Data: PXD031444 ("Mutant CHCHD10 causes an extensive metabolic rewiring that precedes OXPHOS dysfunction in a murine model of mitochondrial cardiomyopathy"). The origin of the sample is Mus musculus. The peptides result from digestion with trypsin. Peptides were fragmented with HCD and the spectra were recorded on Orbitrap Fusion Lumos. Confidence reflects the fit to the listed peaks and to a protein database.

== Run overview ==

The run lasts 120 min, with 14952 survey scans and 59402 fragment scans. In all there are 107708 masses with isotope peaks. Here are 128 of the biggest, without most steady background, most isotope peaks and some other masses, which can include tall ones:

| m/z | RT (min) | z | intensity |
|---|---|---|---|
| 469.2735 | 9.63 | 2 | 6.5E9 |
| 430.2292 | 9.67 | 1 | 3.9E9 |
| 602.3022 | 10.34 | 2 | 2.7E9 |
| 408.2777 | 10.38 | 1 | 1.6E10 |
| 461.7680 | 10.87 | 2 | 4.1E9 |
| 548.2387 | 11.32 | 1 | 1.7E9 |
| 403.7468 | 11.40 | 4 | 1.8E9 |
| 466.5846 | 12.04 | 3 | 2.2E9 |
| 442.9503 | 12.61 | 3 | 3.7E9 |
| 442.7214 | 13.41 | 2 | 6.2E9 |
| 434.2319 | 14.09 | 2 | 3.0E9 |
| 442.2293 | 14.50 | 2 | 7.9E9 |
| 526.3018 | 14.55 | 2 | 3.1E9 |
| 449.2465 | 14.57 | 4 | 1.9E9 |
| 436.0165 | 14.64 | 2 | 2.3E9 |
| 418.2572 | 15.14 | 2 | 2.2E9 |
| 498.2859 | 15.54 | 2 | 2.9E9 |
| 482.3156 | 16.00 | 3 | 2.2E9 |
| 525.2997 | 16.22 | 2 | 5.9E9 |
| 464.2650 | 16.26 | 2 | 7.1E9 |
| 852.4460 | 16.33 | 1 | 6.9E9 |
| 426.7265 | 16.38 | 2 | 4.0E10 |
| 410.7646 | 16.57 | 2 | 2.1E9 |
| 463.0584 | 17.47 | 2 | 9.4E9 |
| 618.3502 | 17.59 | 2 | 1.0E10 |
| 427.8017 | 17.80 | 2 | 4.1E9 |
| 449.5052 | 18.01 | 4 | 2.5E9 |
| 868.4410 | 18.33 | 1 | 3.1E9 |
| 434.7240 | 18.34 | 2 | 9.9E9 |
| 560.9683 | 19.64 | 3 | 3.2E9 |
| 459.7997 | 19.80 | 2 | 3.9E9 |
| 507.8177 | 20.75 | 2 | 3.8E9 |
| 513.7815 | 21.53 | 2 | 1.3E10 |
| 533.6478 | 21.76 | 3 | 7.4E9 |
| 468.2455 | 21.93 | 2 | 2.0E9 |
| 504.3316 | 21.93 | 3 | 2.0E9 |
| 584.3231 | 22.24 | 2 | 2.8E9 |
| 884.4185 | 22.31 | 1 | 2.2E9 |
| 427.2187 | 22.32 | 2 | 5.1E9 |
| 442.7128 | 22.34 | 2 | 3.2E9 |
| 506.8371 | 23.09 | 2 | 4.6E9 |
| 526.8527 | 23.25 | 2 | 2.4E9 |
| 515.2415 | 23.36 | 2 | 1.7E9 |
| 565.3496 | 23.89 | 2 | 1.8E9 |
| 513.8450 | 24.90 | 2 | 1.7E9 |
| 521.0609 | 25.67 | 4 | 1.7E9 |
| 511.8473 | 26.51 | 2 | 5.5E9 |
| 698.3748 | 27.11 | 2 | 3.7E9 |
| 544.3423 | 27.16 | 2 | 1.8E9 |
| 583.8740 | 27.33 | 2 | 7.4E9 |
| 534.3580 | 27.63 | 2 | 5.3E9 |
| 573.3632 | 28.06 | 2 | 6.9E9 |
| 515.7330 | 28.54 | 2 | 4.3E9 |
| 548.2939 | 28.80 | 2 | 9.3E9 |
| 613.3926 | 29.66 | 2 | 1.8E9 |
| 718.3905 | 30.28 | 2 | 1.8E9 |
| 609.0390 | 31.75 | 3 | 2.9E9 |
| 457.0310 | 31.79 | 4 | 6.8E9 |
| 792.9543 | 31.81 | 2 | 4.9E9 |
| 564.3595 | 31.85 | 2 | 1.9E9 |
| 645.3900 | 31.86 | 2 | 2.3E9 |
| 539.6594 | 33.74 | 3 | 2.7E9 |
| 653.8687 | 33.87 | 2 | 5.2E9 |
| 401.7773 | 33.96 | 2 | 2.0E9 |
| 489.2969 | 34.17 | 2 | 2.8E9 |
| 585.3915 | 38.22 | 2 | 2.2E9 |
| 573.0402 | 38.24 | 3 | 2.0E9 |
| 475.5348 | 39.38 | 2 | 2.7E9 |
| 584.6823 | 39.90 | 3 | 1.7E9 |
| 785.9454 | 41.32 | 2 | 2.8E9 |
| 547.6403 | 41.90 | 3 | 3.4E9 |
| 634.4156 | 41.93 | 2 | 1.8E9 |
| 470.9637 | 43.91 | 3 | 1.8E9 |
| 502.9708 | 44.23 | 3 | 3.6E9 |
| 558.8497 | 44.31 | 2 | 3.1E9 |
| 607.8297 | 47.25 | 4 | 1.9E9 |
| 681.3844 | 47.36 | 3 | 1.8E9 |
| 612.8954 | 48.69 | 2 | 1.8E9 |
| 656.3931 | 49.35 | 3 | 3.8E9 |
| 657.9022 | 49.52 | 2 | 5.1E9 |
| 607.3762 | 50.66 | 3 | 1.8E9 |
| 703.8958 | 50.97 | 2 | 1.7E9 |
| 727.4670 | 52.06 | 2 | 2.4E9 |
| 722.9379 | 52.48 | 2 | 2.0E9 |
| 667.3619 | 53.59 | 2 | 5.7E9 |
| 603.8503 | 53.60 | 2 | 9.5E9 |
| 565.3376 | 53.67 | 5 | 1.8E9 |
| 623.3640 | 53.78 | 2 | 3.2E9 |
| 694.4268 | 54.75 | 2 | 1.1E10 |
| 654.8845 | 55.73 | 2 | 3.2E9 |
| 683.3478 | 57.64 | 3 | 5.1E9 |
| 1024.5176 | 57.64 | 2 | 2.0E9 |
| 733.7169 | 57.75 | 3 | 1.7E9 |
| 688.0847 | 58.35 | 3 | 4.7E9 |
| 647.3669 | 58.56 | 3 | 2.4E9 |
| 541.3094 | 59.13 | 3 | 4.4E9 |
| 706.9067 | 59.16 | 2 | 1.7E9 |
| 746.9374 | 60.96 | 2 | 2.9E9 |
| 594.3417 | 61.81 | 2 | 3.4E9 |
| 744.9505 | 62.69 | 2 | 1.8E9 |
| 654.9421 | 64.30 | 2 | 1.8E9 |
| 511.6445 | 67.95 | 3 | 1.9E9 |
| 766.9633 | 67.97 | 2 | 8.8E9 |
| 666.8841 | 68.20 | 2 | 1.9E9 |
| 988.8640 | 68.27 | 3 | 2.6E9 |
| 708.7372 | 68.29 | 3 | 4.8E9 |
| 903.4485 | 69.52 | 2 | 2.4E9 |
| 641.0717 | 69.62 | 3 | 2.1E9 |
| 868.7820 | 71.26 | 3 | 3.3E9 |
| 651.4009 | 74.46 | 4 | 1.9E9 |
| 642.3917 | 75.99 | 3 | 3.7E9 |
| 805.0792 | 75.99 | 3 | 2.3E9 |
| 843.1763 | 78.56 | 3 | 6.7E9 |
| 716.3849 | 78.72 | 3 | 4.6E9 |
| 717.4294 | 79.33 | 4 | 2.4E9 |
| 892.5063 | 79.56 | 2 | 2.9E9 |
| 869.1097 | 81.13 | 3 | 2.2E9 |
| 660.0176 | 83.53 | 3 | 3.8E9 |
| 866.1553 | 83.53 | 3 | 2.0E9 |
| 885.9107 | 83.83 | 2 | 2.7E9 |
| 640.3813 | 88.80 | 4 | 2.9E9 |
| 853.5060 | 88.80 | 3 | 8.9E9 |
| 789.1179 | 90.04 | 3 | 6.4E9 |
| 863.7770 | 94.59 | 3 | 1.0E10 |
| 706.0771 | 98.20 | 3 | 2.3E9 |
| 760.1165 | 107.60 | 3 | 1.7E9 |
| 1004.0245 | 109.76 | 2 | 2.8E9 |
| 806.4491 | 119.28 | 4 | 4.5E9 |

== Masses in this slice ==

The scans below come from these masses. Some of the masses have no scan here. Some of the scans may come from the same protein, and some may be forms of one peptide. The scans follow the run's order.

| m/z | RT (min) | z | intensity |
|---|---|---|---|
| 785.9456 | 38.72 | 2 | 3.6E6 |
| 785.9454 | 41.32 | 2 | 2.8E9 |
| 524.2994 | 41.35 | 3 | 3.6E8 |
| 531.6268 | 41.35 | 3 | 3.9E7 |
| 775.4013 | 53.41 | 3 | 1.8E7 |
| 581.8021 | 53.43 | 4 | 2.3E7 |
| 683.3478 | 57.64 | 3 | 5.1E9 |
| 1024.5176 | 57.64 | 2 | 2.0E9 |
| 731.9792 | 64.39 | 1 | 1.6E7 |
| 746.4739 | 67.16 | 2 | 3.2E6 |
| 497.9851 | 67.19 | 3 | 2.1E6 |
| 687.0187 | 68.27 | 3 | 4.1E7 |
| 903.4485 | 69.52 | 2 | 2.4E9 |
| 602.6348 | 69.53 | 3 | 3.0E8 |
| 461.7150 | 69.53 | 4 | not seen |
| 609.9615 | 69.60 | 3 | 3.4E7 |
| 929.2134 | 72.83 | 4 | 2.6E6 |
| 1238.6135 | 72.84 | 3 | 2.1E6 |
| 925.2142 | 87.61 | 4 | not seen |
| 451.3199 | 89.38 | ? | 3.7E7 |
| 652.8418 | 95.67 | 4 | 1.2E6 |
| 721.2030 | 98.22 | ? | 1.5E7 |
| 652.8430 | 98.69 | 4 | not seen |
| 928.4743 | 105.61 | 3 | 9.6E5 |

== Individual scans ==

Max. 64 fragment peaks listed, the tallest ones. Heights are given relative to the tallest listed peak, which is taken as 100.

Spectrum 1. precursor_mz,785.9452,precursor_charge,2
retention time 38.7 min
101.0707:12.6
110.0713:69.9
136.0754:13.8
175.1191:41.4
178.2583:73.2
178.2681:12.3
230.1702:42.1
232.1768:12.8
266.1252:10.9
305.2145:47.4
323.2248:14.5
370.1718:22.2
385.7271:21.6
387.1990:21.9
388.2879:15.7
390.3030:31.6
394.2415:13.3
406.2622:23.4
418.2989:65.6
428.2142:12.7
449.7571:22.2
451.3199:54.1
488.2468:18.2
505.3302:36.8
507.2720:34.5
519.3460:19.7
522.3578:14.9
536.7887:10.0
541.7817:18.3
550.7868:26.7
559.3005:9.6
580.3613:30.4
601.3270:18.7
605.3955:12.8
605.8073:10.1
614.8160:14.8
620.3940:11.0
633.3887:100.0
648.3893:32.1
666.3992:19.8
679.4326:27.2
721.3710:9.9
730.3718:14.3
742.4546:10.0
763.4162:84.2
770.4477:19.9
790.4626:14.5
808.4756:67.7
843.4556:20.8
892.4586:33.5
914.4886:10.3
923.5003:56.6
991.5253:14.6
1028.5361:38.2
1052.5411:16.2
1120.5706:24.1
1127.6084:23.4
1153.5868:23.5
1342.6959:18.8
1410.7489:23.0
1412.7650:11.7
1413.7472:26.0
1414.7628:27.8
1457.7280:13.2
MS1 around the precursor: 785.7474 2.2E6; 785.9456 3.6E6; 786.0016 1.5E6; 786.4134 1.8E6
Annotated peaks:
451.3199,y1
580.3613,y2
679.4326,y3
808.4756,y4
923.5003,y5
1052.5411,y6
1153.5868,y7
418.2989,b1
519.3460,b2
648.3893,b3
763.4162,b4
892.4586,b5
991.5253,b6
1120.5706,b7
790.4626,y4-H2O
390.3030,a1
620.3940,a3
305.2145,whole tag
Best match: [TMTpro]-LTEDEVEK[TMTpro]
Match confidence: near certain, 99%
Next best: none found
Protein: Myosin light chain 3 (Myl3, P09542)

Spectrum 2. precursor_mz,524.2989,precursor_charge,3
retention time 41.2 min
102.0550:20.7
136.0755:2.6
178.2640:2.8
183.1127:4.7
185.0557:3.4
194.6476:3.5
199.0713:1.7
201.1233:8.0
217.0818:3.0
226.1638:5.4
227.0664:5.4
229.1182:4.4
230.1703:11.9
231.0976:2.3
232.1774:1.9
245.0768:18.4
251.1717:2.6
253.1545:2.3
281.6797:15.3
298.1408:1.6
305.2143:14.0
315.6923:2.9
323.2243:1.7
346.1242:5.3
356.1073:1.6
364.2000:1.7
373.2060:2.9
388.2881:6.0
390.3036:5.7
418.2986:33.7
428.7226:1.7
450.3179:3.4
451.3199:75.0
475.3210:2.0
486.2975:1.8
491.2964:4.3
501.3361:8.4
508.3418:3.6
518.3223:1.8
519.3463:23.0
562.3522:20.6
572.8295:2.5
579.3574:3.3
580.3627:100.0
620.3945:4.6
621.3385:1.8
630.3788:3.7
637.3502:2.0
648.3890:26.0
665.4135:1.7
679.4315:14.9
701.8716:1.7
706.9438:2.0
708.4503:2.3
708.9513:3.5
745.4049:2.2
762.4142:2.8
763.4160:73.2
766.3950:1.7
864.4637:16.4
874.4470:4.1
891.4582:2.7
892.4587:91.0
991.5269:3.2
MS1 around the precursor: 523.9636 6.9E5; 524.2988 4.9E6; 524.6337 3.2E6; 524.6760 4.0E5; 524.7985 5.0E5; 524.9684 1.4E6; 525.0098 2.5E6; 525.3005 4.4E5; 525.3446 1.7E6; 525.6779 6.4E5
Same neutral mass as scan 1, in a different charge state, but 2 min later. The peaks in common include that scan's b2, b3, b4, b5, b6, y1, y2 and y3.
Annotated peaks:
451.3199,y1
226.1638,y1²⁺
580.3627,y2
679.4315,y3
418.2986,b1
519.3463,b2
648.3890,b3
763.4160,b4
892.4587,b5
991.5269,b6
562.3522,y2-H2O
281.6797,y2-H2O²⁺
501.3361,b2-H2O
630.3788,b3-H2O
745.4049,b4-H2O
874.4470,b5-H2O
390.3036,a1
620.3945,a3
864.4637,a5
201.1233,int. EV-CO
217.0818,int. ED-CO
227.0664,int. ED-H2O
229.1182,int. EV
231.0976,int. TE
245.0768,int. ED
346.1242,int. TED
102.0550,immonium E
305.2143,whole tag
Best match: [TMTpro]-LTEDEVEK[TMTpro]
Match confidence: near certain, 99%
Next best: none found
Protein: Myosin light chain 3 (Myl3, P09542)

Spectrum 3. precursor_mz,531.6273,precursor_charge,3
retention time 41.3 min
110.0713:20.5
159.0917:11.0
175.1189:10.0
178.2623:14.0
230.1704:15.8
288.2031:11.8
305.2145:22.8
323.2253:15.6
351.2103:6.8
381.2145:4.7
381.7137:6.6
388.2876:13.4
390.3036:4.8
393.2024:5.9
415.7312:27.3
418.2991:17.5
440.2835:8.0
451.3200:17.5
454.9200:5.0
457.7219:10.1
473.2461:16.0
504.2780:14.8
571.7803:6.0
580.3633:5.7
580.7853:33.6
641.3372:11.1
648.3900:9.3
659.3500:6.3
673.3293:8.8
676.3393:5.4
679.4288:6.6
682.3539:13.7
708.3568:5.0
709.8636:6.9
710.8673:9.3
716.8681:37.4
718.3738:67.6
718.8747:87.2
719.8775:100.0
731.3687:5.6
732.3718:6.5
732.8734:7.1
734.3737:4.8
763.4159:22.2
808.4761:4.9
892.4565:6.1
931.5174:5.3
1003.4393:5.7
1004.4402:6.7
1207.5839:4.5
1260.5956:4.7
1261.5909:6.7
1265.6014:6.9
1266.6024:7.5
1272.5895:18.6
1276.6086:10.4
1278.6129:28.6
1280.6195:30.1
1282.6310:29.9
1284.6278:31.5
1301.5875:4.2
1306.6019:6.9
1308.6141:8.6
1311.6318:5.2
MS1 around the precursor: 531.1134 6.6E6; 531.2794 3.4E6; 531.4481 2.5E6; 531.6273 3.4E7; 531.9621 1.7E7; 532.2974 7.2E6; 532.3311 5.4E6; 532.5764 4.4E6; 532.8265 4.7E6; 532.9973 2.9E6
Annotated peaks:
451.3200,y1
580.3633,y2
679.4288,y3
415.7312,y4²⁺
473.2461,y5²⁺
418.2991,b1
648.3900,b3
763.4159,b4
390.3036,a1
305.2145,whole tag
Best match: [TMTpro]-LTEDEVEK[TMTpro], carrying a sodium ion in place of a proton (+21.982 Da) at an undetermined site
Match confidence: toss-up, 40%
Next best: none found
Protein: Myosin light chain 3 (Myl3, P09542), if the peptide is right

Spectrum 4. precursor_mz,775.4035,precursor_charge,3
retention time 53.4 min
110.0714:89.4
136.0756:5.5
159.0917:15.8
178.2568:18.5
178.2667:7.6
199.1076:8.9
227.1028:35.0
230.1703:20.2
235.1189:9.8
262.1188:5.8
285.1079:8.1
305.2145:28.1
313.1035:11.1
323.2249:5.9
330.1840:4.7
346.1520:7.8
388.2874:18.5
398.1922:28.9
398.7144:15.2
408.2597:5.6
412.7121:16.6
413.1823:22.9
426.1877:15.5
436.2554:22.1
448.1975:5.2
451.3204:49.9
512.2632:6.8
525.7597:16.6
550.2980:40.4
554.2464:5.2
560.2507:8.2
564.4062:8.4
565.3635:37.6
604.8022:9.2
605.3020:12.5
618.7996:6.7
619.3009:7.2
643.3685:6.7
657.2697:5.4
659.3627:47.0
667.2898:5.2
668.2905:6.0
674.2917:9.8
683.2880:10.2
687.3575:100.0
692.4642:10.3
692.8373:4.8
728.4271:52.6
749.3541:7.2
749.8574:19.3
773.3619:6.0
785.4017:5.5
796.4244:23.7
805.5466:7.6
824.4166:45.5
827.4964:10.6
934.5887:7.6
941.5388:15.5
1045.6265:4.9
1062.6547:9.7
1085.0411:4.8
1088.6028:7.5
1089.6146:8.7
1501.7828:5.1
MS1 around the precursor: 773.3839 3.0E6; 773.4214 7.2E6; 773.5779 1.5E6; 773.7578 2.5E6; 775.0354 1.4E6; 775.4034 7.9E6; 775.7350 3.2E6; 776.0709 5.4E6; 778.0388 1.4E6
Annotated peaks:
451.3204,y1
565.3635,y2
728.4271,y3
827.4964,y4
941.5388,y5
1088.6028,y6
436.2554,b1
550.2980,b2
687.3575,b3
824.4166,b4
412.7121,b4²⁺
525.7597,b6²⁺
618.7996,b7²⁺
749.3541,b9²⁺
408.2597,a1
659.3627,a3
796.4244,a4
199.1076,int. PE-CO
227.1028,int. PE
235.1189,int. HP
262.1188,int. FN
413.1823,int. PEW
448.1975,int. WFN
560.2507,int. PEWF
674.2917,int. PEWFN
773.3619,int. PEWFNV
110.0714,immonium H
136.0756,immonium Y
159.0917,immonium W
305.2145,whole tag
619.3009,b7²⁺ isotope
1089.6146,y6 isotope
Best match: [TMTpro]-MNHHPEWFNVYNK[TMTpro]
Match confidence: near certain, 99%
Next best: none found
Protein: Pterin-4-alpha-carbinolamine dehydratase 2 (Pcbd2, Q9CZL5)

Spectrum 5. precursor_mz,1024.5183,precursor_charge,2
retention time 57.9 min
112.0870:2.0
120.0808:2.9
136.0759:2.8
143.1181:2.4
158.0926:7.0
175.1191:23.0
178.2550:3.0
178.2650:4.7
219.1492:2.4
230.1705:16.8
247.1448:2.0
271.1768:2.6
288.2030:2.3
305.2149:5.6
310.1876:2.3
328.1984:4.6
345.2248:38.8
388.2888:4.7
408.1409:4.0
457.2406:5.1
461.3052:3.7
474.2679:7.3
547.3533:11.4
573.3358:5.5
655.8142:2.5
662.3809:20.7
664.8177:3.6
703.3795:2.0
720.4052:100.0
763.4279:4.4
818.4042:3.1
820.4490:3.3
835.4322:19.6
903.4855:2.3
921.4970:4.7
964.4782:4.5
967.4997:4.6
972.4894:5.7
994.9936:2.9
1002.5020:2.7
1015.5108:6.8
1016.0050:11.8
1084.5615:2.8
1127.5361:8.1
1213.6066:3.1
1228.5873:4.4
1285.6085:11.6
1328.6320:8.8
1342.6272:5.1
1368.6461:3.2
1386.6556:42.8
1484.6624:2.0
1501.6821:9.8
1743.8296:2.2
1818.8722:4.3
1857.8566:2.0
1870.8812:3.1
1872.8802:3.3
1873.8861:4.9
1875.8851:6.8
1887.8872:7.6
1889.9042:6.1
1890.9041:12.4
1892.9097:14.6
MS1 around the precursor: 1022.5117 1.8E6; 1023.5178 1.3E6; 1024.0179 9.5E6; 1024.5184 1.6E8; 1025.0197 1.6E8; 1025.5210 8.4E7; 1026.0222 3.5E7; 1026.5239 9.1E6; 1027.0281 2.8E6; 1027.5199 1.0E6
Annotated peaks:
175.1191,y1
288.2030,y2
345.2248,y3
474.2679,y4
573.3358,y5
720.4052,y6
835.4322,y7
964.4782,y8
1127.5361,y9
1228.5873,y10
1285.6085,y11
1386.6556,y12
1501.6821,y13
967.4997,y14²⁺
547.3533,b2
662.3809,b3
763.4279,b4
820.4490,b5
921.4970,b6
1084.5615,b7
1213.6066,b8
1328.6320,b9
664.8177,b9²⁺
158.0926,y1-NH3
271.1768,y2-NH3
328.1984,y3-NH3
457.2406,y4-NH3
703.3795,y6-NH3
818.4042,y7-NH3
1368.6461,y12-H2O
1484.6624,y13-NH3
903.4855,b6-H2O
655.8142,b9-H2O²⁺
1015.5108,precursor-H2O²⁺
1016.0050,precursor-NH3²⁺
219.1492,int. FV-CO
247.1448,int. FV
408.1409,int. YED
112.0870,immonium R-NH3
120.0808,immonium F
136.0759,immonium Y
305.2149,whole tag
Best match: NK[TMTpro]DTGTYEDFVEGLR
Match confidence: near certain, 99%
Next best: none found
Protein: Myosin light chain 3 (Myl3, P09542)

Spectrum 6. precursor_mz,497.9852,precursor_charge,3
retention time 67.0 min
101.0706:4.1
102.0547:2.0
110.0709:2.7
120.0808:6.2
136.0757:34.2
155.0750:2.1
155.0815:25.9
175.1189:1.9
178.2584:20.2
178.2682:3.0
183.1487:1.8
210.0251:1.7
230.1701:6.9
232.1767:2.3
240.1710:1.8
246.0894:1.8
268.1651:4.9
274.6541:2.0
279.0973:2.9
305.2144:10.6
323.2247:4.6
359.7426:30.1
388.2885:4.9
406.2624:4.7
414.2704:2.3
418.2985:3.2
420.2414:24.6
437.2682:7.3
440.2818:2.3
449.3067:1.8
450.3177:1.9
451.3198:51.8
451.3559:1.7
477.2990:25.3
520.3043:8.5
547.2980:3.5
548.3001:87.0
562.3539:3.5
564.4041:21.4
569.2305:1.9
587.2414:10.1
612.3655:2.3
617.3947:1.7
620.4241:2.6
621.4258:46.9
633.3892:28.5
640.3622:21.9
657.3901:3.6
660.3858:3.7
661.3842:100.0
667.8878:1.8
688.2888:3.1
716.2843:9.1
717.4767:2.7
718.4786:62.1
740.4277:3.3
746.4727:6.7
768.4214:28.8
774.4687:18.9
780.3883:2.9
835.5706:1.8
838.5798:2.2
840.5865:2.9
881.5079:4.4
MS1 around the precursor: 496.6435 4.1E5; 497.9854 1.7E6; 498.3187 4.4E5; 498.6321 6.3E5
Annotated peaks:
451.3198,y1
564.4041,y2
621.4258,y3
718.4786,y4
359.7426,y4²⁺
420.2414,b1
548.3001,b2
661.3842,b3
774.4687,b4
520.3043,a2
633.3892,a3
746.4727,precursor²⁺
155.0815,int. PG
268.1651,int. IPG
101.0706,immonium Q
305.2144,whole tag
Best match: [TMTpro]-DQLIPGLK[TMTpro]
Match confidence: near certain, 99%
Next best: none found
Protein: Pterin-4-alpha-carbinolamine dehydratase 2 (Pcbd2, Q9CZL5)

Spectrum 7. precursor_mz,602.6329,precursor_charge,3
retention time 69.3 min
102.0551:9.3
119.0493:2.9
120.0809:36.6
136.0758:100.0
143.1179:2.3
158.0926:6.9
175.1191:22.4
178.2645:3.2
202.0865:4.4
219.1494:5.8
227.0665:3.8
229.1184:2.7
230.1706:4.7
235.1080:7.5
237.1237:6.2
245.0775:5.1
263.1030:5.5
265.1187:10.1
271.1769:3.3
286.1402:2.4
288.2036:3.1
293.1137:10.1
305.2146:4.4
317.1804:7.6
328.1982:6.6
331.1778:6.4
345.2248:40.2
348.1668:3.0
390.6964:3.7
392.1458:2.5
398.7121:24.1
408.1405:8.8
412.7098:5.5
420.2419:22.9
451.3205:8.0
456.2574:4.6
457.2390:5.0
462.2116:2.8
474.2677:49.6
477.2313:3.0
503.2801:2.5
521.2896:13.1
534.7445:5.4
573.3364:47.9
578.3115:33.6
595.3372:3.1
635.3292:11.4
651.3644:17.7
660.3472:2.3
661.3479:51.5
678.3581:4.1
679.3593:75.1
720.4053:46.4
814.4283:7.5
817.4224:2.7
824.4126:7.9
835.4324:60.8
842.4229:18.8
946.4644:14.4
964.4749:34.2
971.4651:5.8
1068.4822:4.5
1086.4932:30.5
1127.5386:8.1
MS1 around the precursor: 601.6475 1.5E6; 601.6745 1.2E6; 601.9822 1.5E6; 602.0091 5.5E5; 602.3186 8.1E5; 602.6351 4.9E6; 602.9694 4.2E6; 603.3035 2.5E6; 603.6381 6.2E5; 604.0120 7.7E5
Against scan 5, the neutral mass is about 242.15 Da lighter. Shared peaks include that scan's y2, y3, y4, y5, y6, y7, y8 and y9. Moved by the same mass: that scan's b3 to 420.2419 (b1 here), b4 to 521.2896 (b2 here), b5 to 578.3115 (b3 here), b6 to 679.3593 (b4 here), b7 to 842.4229 (b5 here).
Annotated peaks:
175.1191,y1
288.2036,y2
345.2248,y3
474.2677,y4
573.3364,y5
720.4053,y6
835.4324,y7
964.4749,y8
1127.5386,y9
420.2419,b1
521.2896,b2
578.3115,b3
679.3593,b4
842.4229,b5
971.4651,b6
1086.4932,b7
158.0926,y1-NH3
271.1769,y2-NH3
328.1982,y3-NH3
456.2574,y4-H2O
457.2390,y4-NH3
817.4224,y7-H2O
946.4644,y8-H2O
503.2801,b2-H2O
661.3479,b4-H2O
824.4126,b5-H2O
1068.4822,b7-H2O
651.3644,a4
814.4283,a5
227.0665,int. ED-H2O
229.1184,int. VE
235.1080,int. DF-CO
237.1237,int. TY-CO
245.0775,int. ED
263.1030,int. DF
265.1187,int. TY
286.1402,int. VEG
293.1137,int. YE
392.1458,int. EDF
408.1405,int. YED
102.0551,immonium E
120.0809,immonium F
136.0758,immonium Y
305.2146,whole tag
Best match: [TMTpro]-DTGTYEDFVEGLR
Match confidence: near certain, 99%
Next best: none found
Protein: Myosin light chain 3 (Myl3, P09542)

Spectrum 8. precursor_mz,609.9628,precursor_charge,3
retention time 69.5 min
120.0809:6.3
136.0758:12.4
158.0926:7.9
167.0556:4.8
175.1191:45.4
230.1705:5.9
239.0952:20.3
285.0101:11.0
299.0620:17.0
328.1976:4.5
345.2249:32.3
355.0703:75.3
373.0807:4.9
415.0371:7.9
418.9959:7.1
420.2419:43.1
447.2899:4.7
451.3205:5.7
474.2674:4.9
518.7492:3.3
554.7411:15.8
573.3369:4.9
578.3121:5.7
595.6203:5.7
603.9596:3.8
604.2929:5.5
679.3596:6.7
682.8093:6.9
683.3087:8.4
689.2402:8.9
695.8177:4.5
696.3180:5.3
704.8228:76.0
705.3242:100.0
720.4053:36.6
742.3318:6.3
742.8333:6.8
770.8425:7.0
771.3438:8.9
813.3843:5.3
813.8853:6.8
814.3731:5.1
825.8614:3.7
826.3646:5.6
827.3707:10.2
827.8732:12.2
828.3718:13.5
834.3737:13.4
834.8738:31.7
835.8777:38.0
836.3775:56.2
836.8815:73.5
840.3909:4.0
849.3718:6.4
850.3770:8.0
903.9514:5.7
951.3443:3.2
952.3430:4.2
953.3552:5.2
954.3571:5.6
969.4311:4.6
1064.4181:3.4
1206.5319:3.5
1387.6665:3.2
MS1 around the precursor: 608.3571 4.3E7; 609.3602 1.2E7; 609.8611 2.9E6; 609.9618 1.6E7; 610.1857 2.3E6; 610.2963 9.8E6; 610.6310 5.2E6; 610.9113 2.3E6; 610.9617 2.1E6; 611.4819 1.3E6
Compared with scan 7, this peptide measures about 21.99 Da heavier. Recurring here: that scan's b1, b3, b4, y1, y3, y4, y5 and y6.
Annotated peaks:
175.1191,y1
345.2249,y3
474.2674,y4
573.3369,y5
720.4053,y6
704.8228,y12²⁺
420.2419,b1
578.3121,b3
679.3596,b4
158.0926,y1-NH3
328.1976,y3-NH3
840.3909,y7-NH3
969.4311,y8-NH3
695.8177,y12-H2O²⁺
603.9596,precursor-H2O³⁺
604.2929,precursor-NH3³⁺
120.0809,immonium F
136.0758,immonium Y
696.3180,y12-H2O²⁺ isotope
705.3242,y12²⁺ isotope
Best match: [TMTpro]-DTGTYEDFVEGLR with a sodium ion in place of a proton (+21.982 Da) (unlocalised)
Match confidence: very likely, 90%
Next best: none found
Protein: Myosin light chain 3 (Myl3, P09542)

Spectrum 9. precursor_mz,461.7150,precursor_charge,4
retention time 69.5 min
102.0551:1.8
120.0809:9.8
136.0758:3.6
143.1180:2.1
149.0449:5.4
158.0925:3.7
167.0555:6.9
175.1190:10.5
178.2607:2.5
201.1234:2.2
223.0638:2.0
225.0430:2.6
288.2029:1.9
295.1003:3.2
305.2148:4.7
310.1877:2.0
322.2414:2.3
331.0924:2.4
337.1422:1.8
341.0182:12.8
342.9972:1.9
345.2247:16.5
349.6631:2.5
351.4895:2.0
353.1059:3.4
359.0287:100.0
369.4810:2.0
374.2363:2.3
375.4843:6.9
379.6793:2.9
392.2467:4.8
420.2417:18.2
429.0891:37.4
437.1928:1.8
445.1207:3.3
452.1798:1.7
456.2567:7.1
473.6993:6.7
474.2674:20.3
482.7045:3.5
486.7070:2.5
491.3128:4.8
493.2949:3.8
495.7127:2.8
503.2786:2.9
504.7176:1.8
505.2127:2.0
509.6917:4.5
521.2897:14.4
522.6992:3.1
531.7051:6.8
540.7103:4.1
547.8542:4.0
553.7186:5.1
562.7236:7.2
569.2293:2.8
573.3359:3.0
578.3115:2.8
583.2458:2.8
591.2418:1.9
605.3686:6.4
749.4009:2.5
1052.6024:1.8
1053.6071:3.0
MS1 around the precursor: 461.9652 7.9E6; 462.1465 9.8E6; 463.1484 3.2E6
Compared with scan 7, the neutral mass is about 37.95 Da heavier. Recurring here: that scan's b1, b2, b3, y1, y2, y3, y4 and y5.
Annotated peaks:
175.1190,y1
288.2029,y2
345.2247,y3
474.2674,y4
573.3359,y5
437.1928,y7²⁺
583.2458,y9²⁺
420.2417,b1
521.2897,b2
578.3115,b3
158.0925,y1-NH3
456.2567,y4-H2O
503.2786,b2-H2O
392.2467,a1
493.2949,a2
102.0551,immonium E
120.0809,immonium F
136.0758,immonium Y
305.2148,whole tag
Best match: [TMTpro]-DTGTYEDFVEGLR with a calcium ion in place of two protons (+37.947 Da); the site is not settled
Match confidence: very likely, 90%
Next best: none found
Protein: Myosin light chain 3 (Myl3, P09542)

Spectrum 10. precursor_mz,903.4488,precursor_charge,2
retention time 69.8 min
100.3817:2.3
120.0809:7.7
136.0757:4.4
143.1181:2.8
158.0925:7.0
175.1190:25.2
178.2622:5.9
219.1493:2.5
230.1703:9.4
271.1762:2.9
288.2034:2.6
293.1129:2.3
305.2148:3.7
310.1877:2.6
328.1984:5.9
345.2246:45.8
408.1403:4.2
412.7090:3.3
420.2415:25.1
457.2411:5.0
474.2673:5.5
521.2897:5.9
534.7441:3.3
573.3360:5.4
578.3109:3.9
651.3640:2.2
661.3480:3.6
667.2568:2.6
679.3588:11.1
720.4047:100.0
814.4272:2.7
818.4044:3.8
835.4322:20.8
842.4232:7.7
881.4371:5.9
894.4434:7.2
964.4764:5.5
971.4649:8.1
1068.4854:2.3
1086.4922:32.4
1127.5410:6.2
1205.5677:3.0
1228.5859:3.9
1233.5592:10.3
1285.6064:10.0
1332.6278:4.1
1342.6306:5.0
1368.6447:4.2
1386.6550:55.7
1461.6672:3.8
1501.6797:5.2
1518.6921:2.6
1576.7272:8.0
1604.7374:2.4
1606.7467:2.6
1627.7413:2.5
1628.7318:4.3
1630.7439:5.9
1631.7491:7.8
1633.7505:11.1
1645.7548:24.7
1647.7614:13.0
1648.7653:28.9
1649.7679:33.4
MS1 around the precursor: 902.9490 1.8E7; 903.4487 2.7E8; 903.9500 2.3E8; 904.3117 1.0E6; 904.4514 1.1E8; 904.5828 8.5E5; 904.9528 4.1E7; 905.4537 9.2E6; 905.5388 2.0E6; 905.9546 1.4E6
Same neutral mass as scan 7, at another charge and at about the same time. Shared peaks include scan 7's y2, y3, y4, y5, y6, y7, y8 and y9.
Annotated peaks:
175.1190,y1
288.2034,y2
345.2246,y3
474.2673,y4
573.3360,y5
720.4047,y6
835.4322,y7
964.4764,y8
1127.5410,y9
1228.5859,y10
1285.6064,y11
1386.6550,y12
420.2415,b1
521.2897,b2
578.3109,b3
679.3588,b4
842.4232,b5
971.4649,b6
1086.4922,b7
1233.5592,b8
1332.6278,b9
1461.6672,b10
1518.6921,b11
158.0925,y1-NH3
271.1762,y2-NH3
328.1984,y3-NH3
457.2411,y4-NH3
818.4044,y7-NH3
1368.6447,y12-H2O
661.3480,b4-H2O
1068.4854,b7-H2O
651.3640,a4
814.4272,a5
1205.5677,a8
894.4434,precursor-H2O²⁺
293.1129,int. YE
408.1403,int. YED
120.0809,immonium F
136.0757,immonium Y
305.2148,whole tag
Best match: [TMTpro]-DTGTYEDFVEGLR
Match confidence: near certain, 99%
Next best: none found
Protein: Myosin light chain 3 (Myl3, P09542)

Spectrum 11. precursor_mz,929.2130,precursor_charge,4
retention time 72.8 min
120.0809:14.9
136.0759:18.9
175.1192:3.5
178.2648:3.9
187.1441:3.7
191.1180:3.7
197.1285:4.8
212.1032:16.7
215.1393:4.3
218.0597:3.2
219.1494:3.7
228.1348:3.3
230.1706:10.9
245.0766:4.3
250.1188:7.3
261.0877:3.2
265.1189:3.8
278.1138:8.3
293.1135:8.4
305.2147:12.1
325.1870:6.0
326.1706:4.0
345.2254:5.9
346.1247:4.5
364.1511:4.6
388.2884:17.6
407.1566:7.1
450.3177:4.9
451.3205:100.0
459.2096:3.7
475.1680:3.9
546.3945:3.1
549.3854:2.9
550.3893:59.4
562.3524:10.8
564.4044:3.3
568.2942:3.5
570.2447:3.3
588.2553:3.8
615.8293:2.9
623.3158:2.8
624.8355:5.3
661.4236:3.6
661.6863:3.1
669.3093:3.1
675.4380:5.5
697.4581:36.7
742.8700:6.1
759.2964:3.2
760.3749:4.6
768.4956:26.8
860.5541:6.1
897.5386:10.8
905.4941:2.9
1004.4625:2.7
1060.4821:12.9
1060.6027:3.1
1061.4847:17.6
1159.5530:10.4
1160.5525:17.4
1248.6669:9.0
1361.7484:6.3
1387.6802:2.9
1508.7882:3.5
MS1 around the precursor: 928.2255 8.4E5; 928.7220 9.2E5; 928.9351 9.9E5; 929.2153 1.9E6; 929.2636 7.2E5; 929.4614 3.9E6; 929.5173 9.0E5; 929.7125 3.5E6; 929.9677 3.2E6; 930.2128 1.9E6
Annotated peaks:
451.3205,y1
550.3893,y2
697.4581,y3
768.4956,y4
897.5386,y5
1060.6027,y6
215.1393,b2
459.2096,b4
588.2553,b5
1248.6669,b8
624.8355,b8²⁺
1361.7484,b9
1508.7882,b10
197.1285,b2-H2O
326.1706,b3-H2O
570.2447,b5-H2O
669.3093,b6-H2O
615.8293,b8-H2O²⁺
187.1441,a2
218.0597,int. GC[Carbamidomethyl]
228.1348,int. IN
245.0766,int. ED
250.1188,int. NY-CO
265.1189,int. YE-CO
278.1138,int. NY
293.1135,int. YE
346.1247,int. TED
364.1511,int. YEA
407.1566,int. NYE
475.1680,int. TEDE
546.3945,int. K[TMTpro]L
562.3524,int. EK[TMTpro]
661.4236,int. VEK[TMTpro]
675.4380,int. EK[TMTpro]L
120.0809,immonium F
136.0759,immonium Y
305.2147,whole tag
Best match: LTEDEVEK[TMTpro]LM[Oxidation]AGQEDSNGC[Carbamidomethyl]INYEAFVK[TMTpro]
Match confidence: very likely, 90%
Next best: none found
Protein: Myosin light chain 3 (Myl3, P09542)

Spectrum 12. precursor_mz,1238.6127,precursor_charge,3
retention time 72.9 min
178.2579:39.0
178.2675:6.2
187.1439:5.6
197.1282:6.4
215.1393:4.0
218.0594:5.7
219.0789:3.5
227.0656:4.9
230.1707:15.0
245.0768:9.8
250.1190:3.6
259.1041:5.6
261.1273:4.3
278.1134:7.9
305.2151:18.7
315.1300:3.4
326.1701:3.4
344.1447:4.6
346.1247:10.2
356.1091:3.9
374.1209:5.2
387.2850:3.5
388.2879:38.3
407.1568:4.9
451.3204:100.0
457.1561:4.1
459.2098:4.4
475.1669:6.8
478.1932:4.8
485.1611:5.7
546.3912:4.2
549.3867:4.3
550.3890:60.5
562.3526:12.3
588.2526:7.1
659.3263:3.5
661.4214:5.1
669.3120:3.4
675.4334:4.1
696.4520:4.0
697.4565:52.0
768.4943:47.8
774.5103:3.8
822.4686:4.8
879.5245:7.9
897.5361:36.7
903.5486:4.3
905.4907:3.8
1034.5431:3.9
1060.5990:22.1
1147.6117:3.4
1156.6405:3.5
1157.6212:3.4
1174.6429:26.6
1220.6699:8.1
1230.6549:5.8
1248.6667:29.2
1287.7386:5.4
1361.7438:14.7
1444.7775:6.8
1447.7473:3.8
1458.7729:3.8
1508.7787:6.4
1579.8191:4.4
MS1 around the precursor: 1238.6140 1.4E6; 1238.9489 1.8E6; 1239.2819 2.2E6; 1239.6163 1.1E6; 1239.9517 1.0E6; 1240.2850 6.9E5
The same neutral mass as scan 11, in a different charge state and at about the same time. The peaks in common include that scan's b9, b10, y1, y2, y3, y4, y5 and y6.
Annotated peaks:
451.3204,y1
550.3890,y2
697.4565,y3
768.4943,y4
897.5361,y5
1060.5990,y6
1174.6429,y7
1287.7386,y8
1447.7473,y9
215.1393,b2
459.2098,b4
588.2526,b5
1248.6667,b8
1361.7438,b9
1508.7787,b10
1579.8191,b11
879.5245,y5-H2O
1156.6405,y7-H2O
1157.6212,y7-NH3
197.1282,b2-H2O
326.1701,b3-H2O
669.3120,b6-H2O
1230.6549,b8-H2O
1444.7775,b10-CH4SO
187.1439,a2
1220.6699,a8
218.0594,int. GC[Carbamidomethyl]
219.0789,int. M[Oxidation]A
227.0656,int. ED-H2O
245.0768,int. ED
250.1190,int. NY-CO
259.1041,int. SNG
261.1273,int. LM[Oxidation]
278.1134,int. NY
315.1300,int. GQE
344.1447,int. DEV
346.1247,int. TED
356.1091,int. EDE-H2O
374.1209,int. EDE
407.1568,int. NYE
475.1669,int. TEDE
478.1932,int. NYEA
546.3912,int. K[TMTpro]L
562.3526,int. EK[TMTpro]
661.4214,int. VEK[TMTpro]
675.4334,int. EK[TMTpro]L
774.5103,int. VEK[TMTpro]L
822.4686,int. EK[TMTpro]LM[Oxidation]
305.2151,whole tag
Best match: LTEDEVEK[TMTpro]LM[Oxidation]AGQEDSNGC[Carbamidomethyl]INYEAFVK[TMTpro]
Match confidence: near certain, 99%
Next best: none found
Protein: Myosin light chain 3 (Myl3, P09542)

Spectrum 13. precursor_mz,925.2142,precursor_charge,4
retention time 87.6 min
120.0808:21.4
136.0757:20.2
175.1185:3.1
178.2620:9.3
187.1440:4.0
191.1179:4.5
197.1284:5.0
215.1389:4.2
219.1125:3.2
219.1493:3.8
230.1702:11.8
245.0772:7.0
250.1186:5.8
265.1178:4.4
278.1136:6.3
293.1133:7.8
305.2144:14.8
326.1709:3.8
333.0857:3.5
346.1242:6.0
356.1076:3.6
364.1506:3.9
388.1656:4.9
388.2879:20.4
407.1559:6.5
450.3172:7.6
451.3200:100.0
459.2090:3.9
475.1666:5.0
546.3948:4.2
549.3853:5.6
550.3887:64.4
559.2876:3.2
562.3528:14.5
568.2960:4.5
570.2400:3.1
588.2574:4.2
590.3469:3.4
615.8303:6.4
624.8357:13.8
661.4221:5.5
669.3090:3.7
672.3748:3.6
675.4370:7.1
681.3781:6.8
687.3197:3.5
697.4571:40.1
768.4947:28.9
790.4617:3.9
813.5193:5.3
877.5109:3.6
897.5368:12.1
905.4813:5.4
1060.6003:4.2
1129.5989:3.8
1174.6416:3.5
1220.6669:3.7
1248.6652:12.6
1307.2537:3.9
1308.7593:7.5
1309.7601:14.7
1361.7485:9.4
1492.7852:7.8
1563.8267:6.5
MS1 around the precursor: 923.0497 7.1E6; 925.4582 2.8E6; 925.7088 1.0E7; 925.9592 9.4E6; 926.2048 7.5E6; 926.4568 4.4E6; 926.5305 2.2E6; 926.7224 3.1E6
Relative to scan 12, this peptide measures about 15.99 Da lighter. Shared peaks include that scan's b9, y1, y2, y3, y4, y5, y6 and y7. Moved by the same mass: that scan's b10 to 1492.7852, b11 to 1563.8267.
Annotated peaks:
451.3200,y1
550.3887,y2
697.4571,y3
768.4947,y4
897.5368,y5
1060.6003,y6
1174.6416,y7
215.1389,b2
459.2090,b4
588.2574,b5
687.3197,b6
1248.6652,b8
624.8357,b8²⁺
1361.7485,b9
681.3781,b9²⁺
1492.7852,b10
1563.8267,b11
197.1284,b2-H2O
326.1709,b3-H2O
570.2400,b5-H2O
669.3090,b6-H2O
615.8303,b8-H2O²⁺
672.3748,b9-H2O²⁺
187.1440,a2
1220.6669,a8
191.1179,int. AF-CO
219.1125,int. AF
245.0772,int. ED
250.1186,int. NY-CO
265.1178,int. YE-CO
278.1136,int. NY
293.1133,int. YE
346.1242,int. TED
364.1506,int. YEA
388.1656,int. C[Carbamidomethyl]IN
407.1559,int. NYE
475.1666,int. TEDE
546.3948,int. K[TMTpro]L
562.3528,int. EK[TMTpro]
661.4221,int. VEK[TMTpro]
675.4370,int. EK[TMTpro]L
790.4617,int. EVEK[TMTpro]
120.0808,immonium F
136.0757,immonium Y
305.2144,whole tag
Best match: LTEDEVEK[TMTpro]LMAGQEDSNGC[Carbamidomethyl]INYEAFVK[TMTpro]
Match confidence: near certain, 99%
Next best: none found
Protein: Myosin light chain 3 (Myl3, P09542)

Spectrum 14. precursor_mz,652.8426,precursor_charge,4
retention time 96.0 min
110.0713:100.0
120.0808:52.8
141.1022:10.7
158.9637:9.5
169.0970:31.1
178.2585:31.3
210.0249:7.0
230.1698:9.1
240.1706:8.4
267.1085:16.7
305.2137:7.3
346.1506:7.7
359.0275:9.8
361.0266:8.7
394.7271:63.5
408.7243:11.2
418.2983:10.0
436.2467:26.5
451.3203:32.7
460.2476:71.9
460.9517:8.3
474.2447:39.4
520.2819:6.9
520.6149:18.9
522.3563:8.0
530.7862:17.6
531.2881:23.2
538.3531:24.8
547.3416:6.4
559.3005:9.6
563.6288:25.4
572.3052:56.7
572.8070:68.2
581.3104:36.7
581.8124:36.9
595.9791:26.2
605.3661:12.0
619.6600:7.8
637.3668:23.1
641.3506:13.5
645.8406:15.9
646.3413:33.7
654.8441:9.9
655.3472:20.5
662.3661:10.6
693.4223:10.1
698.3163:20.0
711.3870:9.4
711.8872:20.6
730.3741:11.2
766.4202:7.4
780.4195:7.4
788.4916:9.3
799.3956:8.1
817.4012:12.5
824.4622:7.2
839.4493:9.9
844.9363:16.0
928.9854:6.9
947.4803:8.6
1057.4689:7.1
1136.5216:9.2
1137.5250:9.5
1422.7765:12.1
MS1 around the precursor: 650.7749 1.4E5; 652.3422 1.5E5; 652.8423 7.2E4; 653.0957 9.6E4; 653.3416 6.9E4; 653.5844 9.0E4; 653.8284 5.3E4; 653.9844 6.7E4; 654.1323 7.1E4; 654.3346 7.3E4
Annotated peaks:
451.3203,y1
538.3531,y2
788.4916,y4
637.3668,y8²⁺
698.3163,b3
605.3661,y8-CH4SO²⁺
1057.4689,b6-H2O
110.0713,immonium H
120.0808,immonium F
305.2137,whole tag
Best match: [TMTpro]-MM[Oxidation]DFETFLPM[Oxidation]LQHISK[TMTpro]
Match confidence: likely, 80%
Next best: [TMTpro]-M[Oxidation]MDFETFLPM[Oxidation]LQHISK[TMTpro] - long shot, 10%
The fragments leave the site open.
Protein: Myosin light chain 3 (Myl3, P09542)

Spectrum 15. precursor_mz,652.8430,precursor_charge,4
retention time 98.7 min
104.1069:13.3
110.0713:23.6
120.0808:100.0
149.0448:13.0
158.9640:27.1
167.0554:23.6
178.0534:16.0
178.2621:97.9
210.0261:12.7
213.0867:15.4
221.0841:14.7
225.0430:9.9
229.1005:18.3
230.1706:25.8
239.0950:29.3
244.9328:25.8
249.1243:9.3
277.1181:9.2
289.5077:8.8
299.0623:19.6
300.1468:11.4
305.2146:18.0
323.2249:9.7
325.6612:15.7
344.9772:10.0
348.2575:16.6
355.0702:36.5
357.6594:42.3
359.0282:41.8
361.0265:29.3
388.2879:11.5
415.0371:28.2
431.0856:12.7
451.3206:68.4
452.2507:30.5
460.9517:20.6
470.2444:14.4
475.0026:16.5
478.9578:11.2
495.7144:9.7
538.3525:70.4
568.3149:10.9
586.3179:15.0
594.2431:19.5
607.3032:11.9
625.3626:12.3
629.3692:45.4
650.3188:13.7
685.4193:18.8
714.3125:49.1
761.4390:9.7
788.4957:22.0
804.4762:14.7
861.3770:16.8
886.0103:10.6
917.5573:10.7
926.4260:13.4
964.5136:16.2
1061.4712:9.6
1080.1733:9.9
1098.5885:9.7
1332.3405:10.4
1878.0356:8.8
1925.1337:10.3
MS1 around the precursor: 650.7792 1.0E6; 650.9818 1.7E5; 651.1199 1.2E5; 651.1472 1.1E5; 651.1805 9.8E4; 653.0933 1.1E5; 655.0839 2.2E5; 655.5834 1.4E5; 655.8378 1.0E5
Annotated peaks:
451.3206,y1
538.3525,y2
788.4957,y4
629.3692,y8²⁺
452.2507,b1
714.3125,b3
861.3770,b4
650.3188,b3-CH4SO
926.4260,b5-CH4SO
470.2444,int. PMLQ
607.3032,int. PMLQH
110.0713,immonium H
120.0808,immonium F
305.2146,whole tag
Best match: [TMTpro]-M[Oxidation]M[Oxidation]DFETFLPMLQHISK[TMTpro]
Match confidence: very likely, 90%
Next best: none found
Protein: Myosin light chain 3 (Myl3, P09542)

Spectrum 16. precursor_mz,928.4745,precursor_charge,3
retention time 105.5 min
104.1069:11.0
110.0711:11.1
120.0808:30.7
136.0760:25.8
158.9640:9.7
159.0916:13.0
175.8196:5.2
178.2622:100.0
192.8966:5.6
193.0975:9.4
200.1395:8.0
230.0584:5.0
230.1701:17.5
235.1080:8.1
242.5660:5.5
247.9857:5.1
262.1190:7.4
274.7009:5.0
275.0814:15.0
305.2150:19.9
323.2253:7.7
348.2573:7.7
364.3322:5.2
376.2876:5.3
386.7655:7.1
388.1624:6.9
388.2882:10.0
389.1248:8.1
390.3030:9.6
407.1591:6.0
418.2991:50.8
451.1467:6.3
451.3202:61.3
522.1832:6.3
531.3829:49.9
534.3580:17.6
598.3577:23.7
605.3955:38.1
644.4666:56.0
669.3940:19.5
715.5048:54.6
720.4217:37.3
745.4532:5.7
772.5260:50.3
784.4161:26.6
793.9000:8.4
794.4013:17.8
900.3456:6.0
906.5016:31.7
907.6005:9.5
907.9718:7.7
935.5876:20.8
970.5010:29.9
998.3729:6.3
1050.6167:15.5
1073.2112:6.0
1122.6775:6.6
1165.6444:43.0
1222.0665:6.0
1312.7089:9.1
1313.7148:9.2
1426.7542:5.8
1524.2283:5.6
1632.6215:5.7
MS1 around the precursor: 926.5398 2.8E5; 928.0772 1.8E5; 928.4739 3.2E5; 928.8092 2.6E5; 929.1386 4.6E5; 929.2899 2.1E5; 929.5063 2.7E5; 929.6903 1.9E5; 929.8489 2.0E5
Annotated peaks:
451.3202,y1
598.3577,y2
669.3940,y3
784.4161,y4
970.5010,y5
418.2991,b1
531.3829,b2
644.4666,b3
715.5048,b4
772.5260,b5
935.5876,b6
1050.6167,b7
1165.6444,b8
1312.7089,b9
1426.7542,b10
534.3580,y2-CH4SO
605.3955,y3-CH4SO
720.4217,y4-CH4SO
906.5016,y5-CH4SO
390.3030,a1
907.6005,a6
262.1190,int. FN
275.0814,int. NC[Carbamidomethyl]
388.1624,int. C[Carbamidomethyl]NI
389.1248,int. NC[Carbamidomethyl]N
407.1591,int. AGYD
451.1467,int. GYDD
120.0808,immonium F
136.0760,immonium Y
159.0916,immonium W
305.2150,whole tag
1313.7148,b9 isotope
Best match: [TMTpro]-LLLAGYDDFNC[Carbamidomethyl]NIWDAM[Oxidation]K[TMTpro]
Match confidence: near certain, 99%
Next best: none found
Protein: Guanine nucleotide-binding protein G(I)/G(S)/G(T) subunit beta-2 (Gnb2, P62880)

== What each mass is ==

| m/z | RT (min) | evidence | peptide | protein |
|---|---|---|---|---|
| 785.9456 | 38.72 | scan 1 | [TMTpro]-LTEDEVEK[TMTpro] | Myl3 |
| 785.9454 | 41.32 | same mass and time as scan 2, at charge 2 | [TMTpro]-LTEDEVEK[TMTpro] | Myl3 |
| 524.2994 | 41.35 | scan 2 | [TMTpro]-LTEDEVEK[TMTpro] | Myl3 |
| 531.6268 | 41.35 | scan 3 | [TMTpro]-LTEDEVEK[TMTpro] with a sodium ion in place of a proton (+21.982 Da) (unlocalised) (only a guess) | Myl3, if the peptide is right |
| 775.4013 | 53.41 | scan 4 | [TMTpro]-MNHHPEWFNVYNK[TMTpro] | Pcbd2 |
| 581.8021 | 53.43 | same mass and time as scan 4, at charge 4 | [TMTpro]-MNHHPEWFNVYNK[TMTpro] | Pcbd2 |
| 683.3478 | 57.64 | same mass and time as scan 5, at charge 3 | NK[TMTpro]DTGTYEDFVEGLR | Myl3 |
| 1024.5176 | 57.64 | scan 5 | NK[TMTpro]DTGTYEDFVEGLR | Myl3 |
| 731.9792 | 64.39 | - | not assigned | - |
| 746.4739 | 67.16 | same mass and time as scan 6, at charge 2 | [TMTpro]-DQLIPGLK[TMTpro] | Pcbd2 |
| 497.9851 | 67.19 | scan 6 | [TMTpro]-DQLIPGLK[TMTpro] | Pcbd2 |
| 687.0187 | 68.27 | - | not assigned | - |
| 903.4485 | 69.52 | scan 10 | [TMTpro]-DTGTYEDFVEGLR | Myl3 |
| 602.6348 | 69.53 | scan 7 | [TMTpro]-DTGTYEDFVEGLR | Myl3 |
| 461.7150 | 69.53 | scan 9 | [TMTpro]-DTGTYEDFVEGLR + a calcium ion in place of two protons (+37.947 Da) (site open) | Myl3 |
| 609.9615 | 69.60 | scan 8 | [TMTpro]-DTGTYEDFVEGLR + a sodium ion in place of a proton (+21.982 Da) (site open) | Myl3 |
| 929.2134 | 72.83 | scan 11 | LTEDEVEK[TMTpro]LM[Oxidation]AGQEDSNGC[Carbamidomethyl]INYEAFVK[TMTpro] | Myl3 |
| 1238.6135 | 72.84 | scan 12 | LTEDEVEK[TMTpro]LM[Oxidation]AGQEDSNGC[Carbamidomethyl]INYEAFVK[TMTpro] | Myl3 |
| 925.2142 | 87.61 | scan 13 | LTEDEVEK[TMTpro]LMAGQEDSNGC[Carbamidomethyl]INYEAFVK[TMTpro] | Myl3 |
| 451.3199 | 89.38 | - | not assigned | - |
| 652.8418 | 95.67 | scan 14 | [TMTpro]-MM[Oxidation]DFETFLPM[Oxidation]LQHISK[TMTpro] (site uncertain) | Myl3 |
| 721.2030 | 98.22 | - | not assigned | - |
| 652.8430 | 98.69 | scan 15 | [TMTpro]-M[Oxidation]M[Oxidation]DFETFLPMLQHISK[TMTpro] | Myl3 |
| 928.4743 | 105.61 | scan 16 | [TMTpro]-LLLAGYDDFNC[Carbamidomethyl]NIWDAM[Oxidation]K[TMTpro] | Gnb2 |

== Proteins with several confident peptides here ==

- Scans 1, 2, 5, 7, 8, 9, 10, 11, 12, 13, 14 and 15: 5 peptides of Myosin light chain 3 (Myl3, P09542). These scans cover residues 117-147 and 173-199 of its 204 residues. Scan 3 may belong here too.
- Scans 4 and 6: 2 peptides of Pterin-4-alpha-carbinolamine dehydratase 2 (Pcbd2, Q9CZL5). These scans cover residues 47-54 and 93-105 of its 136 residues.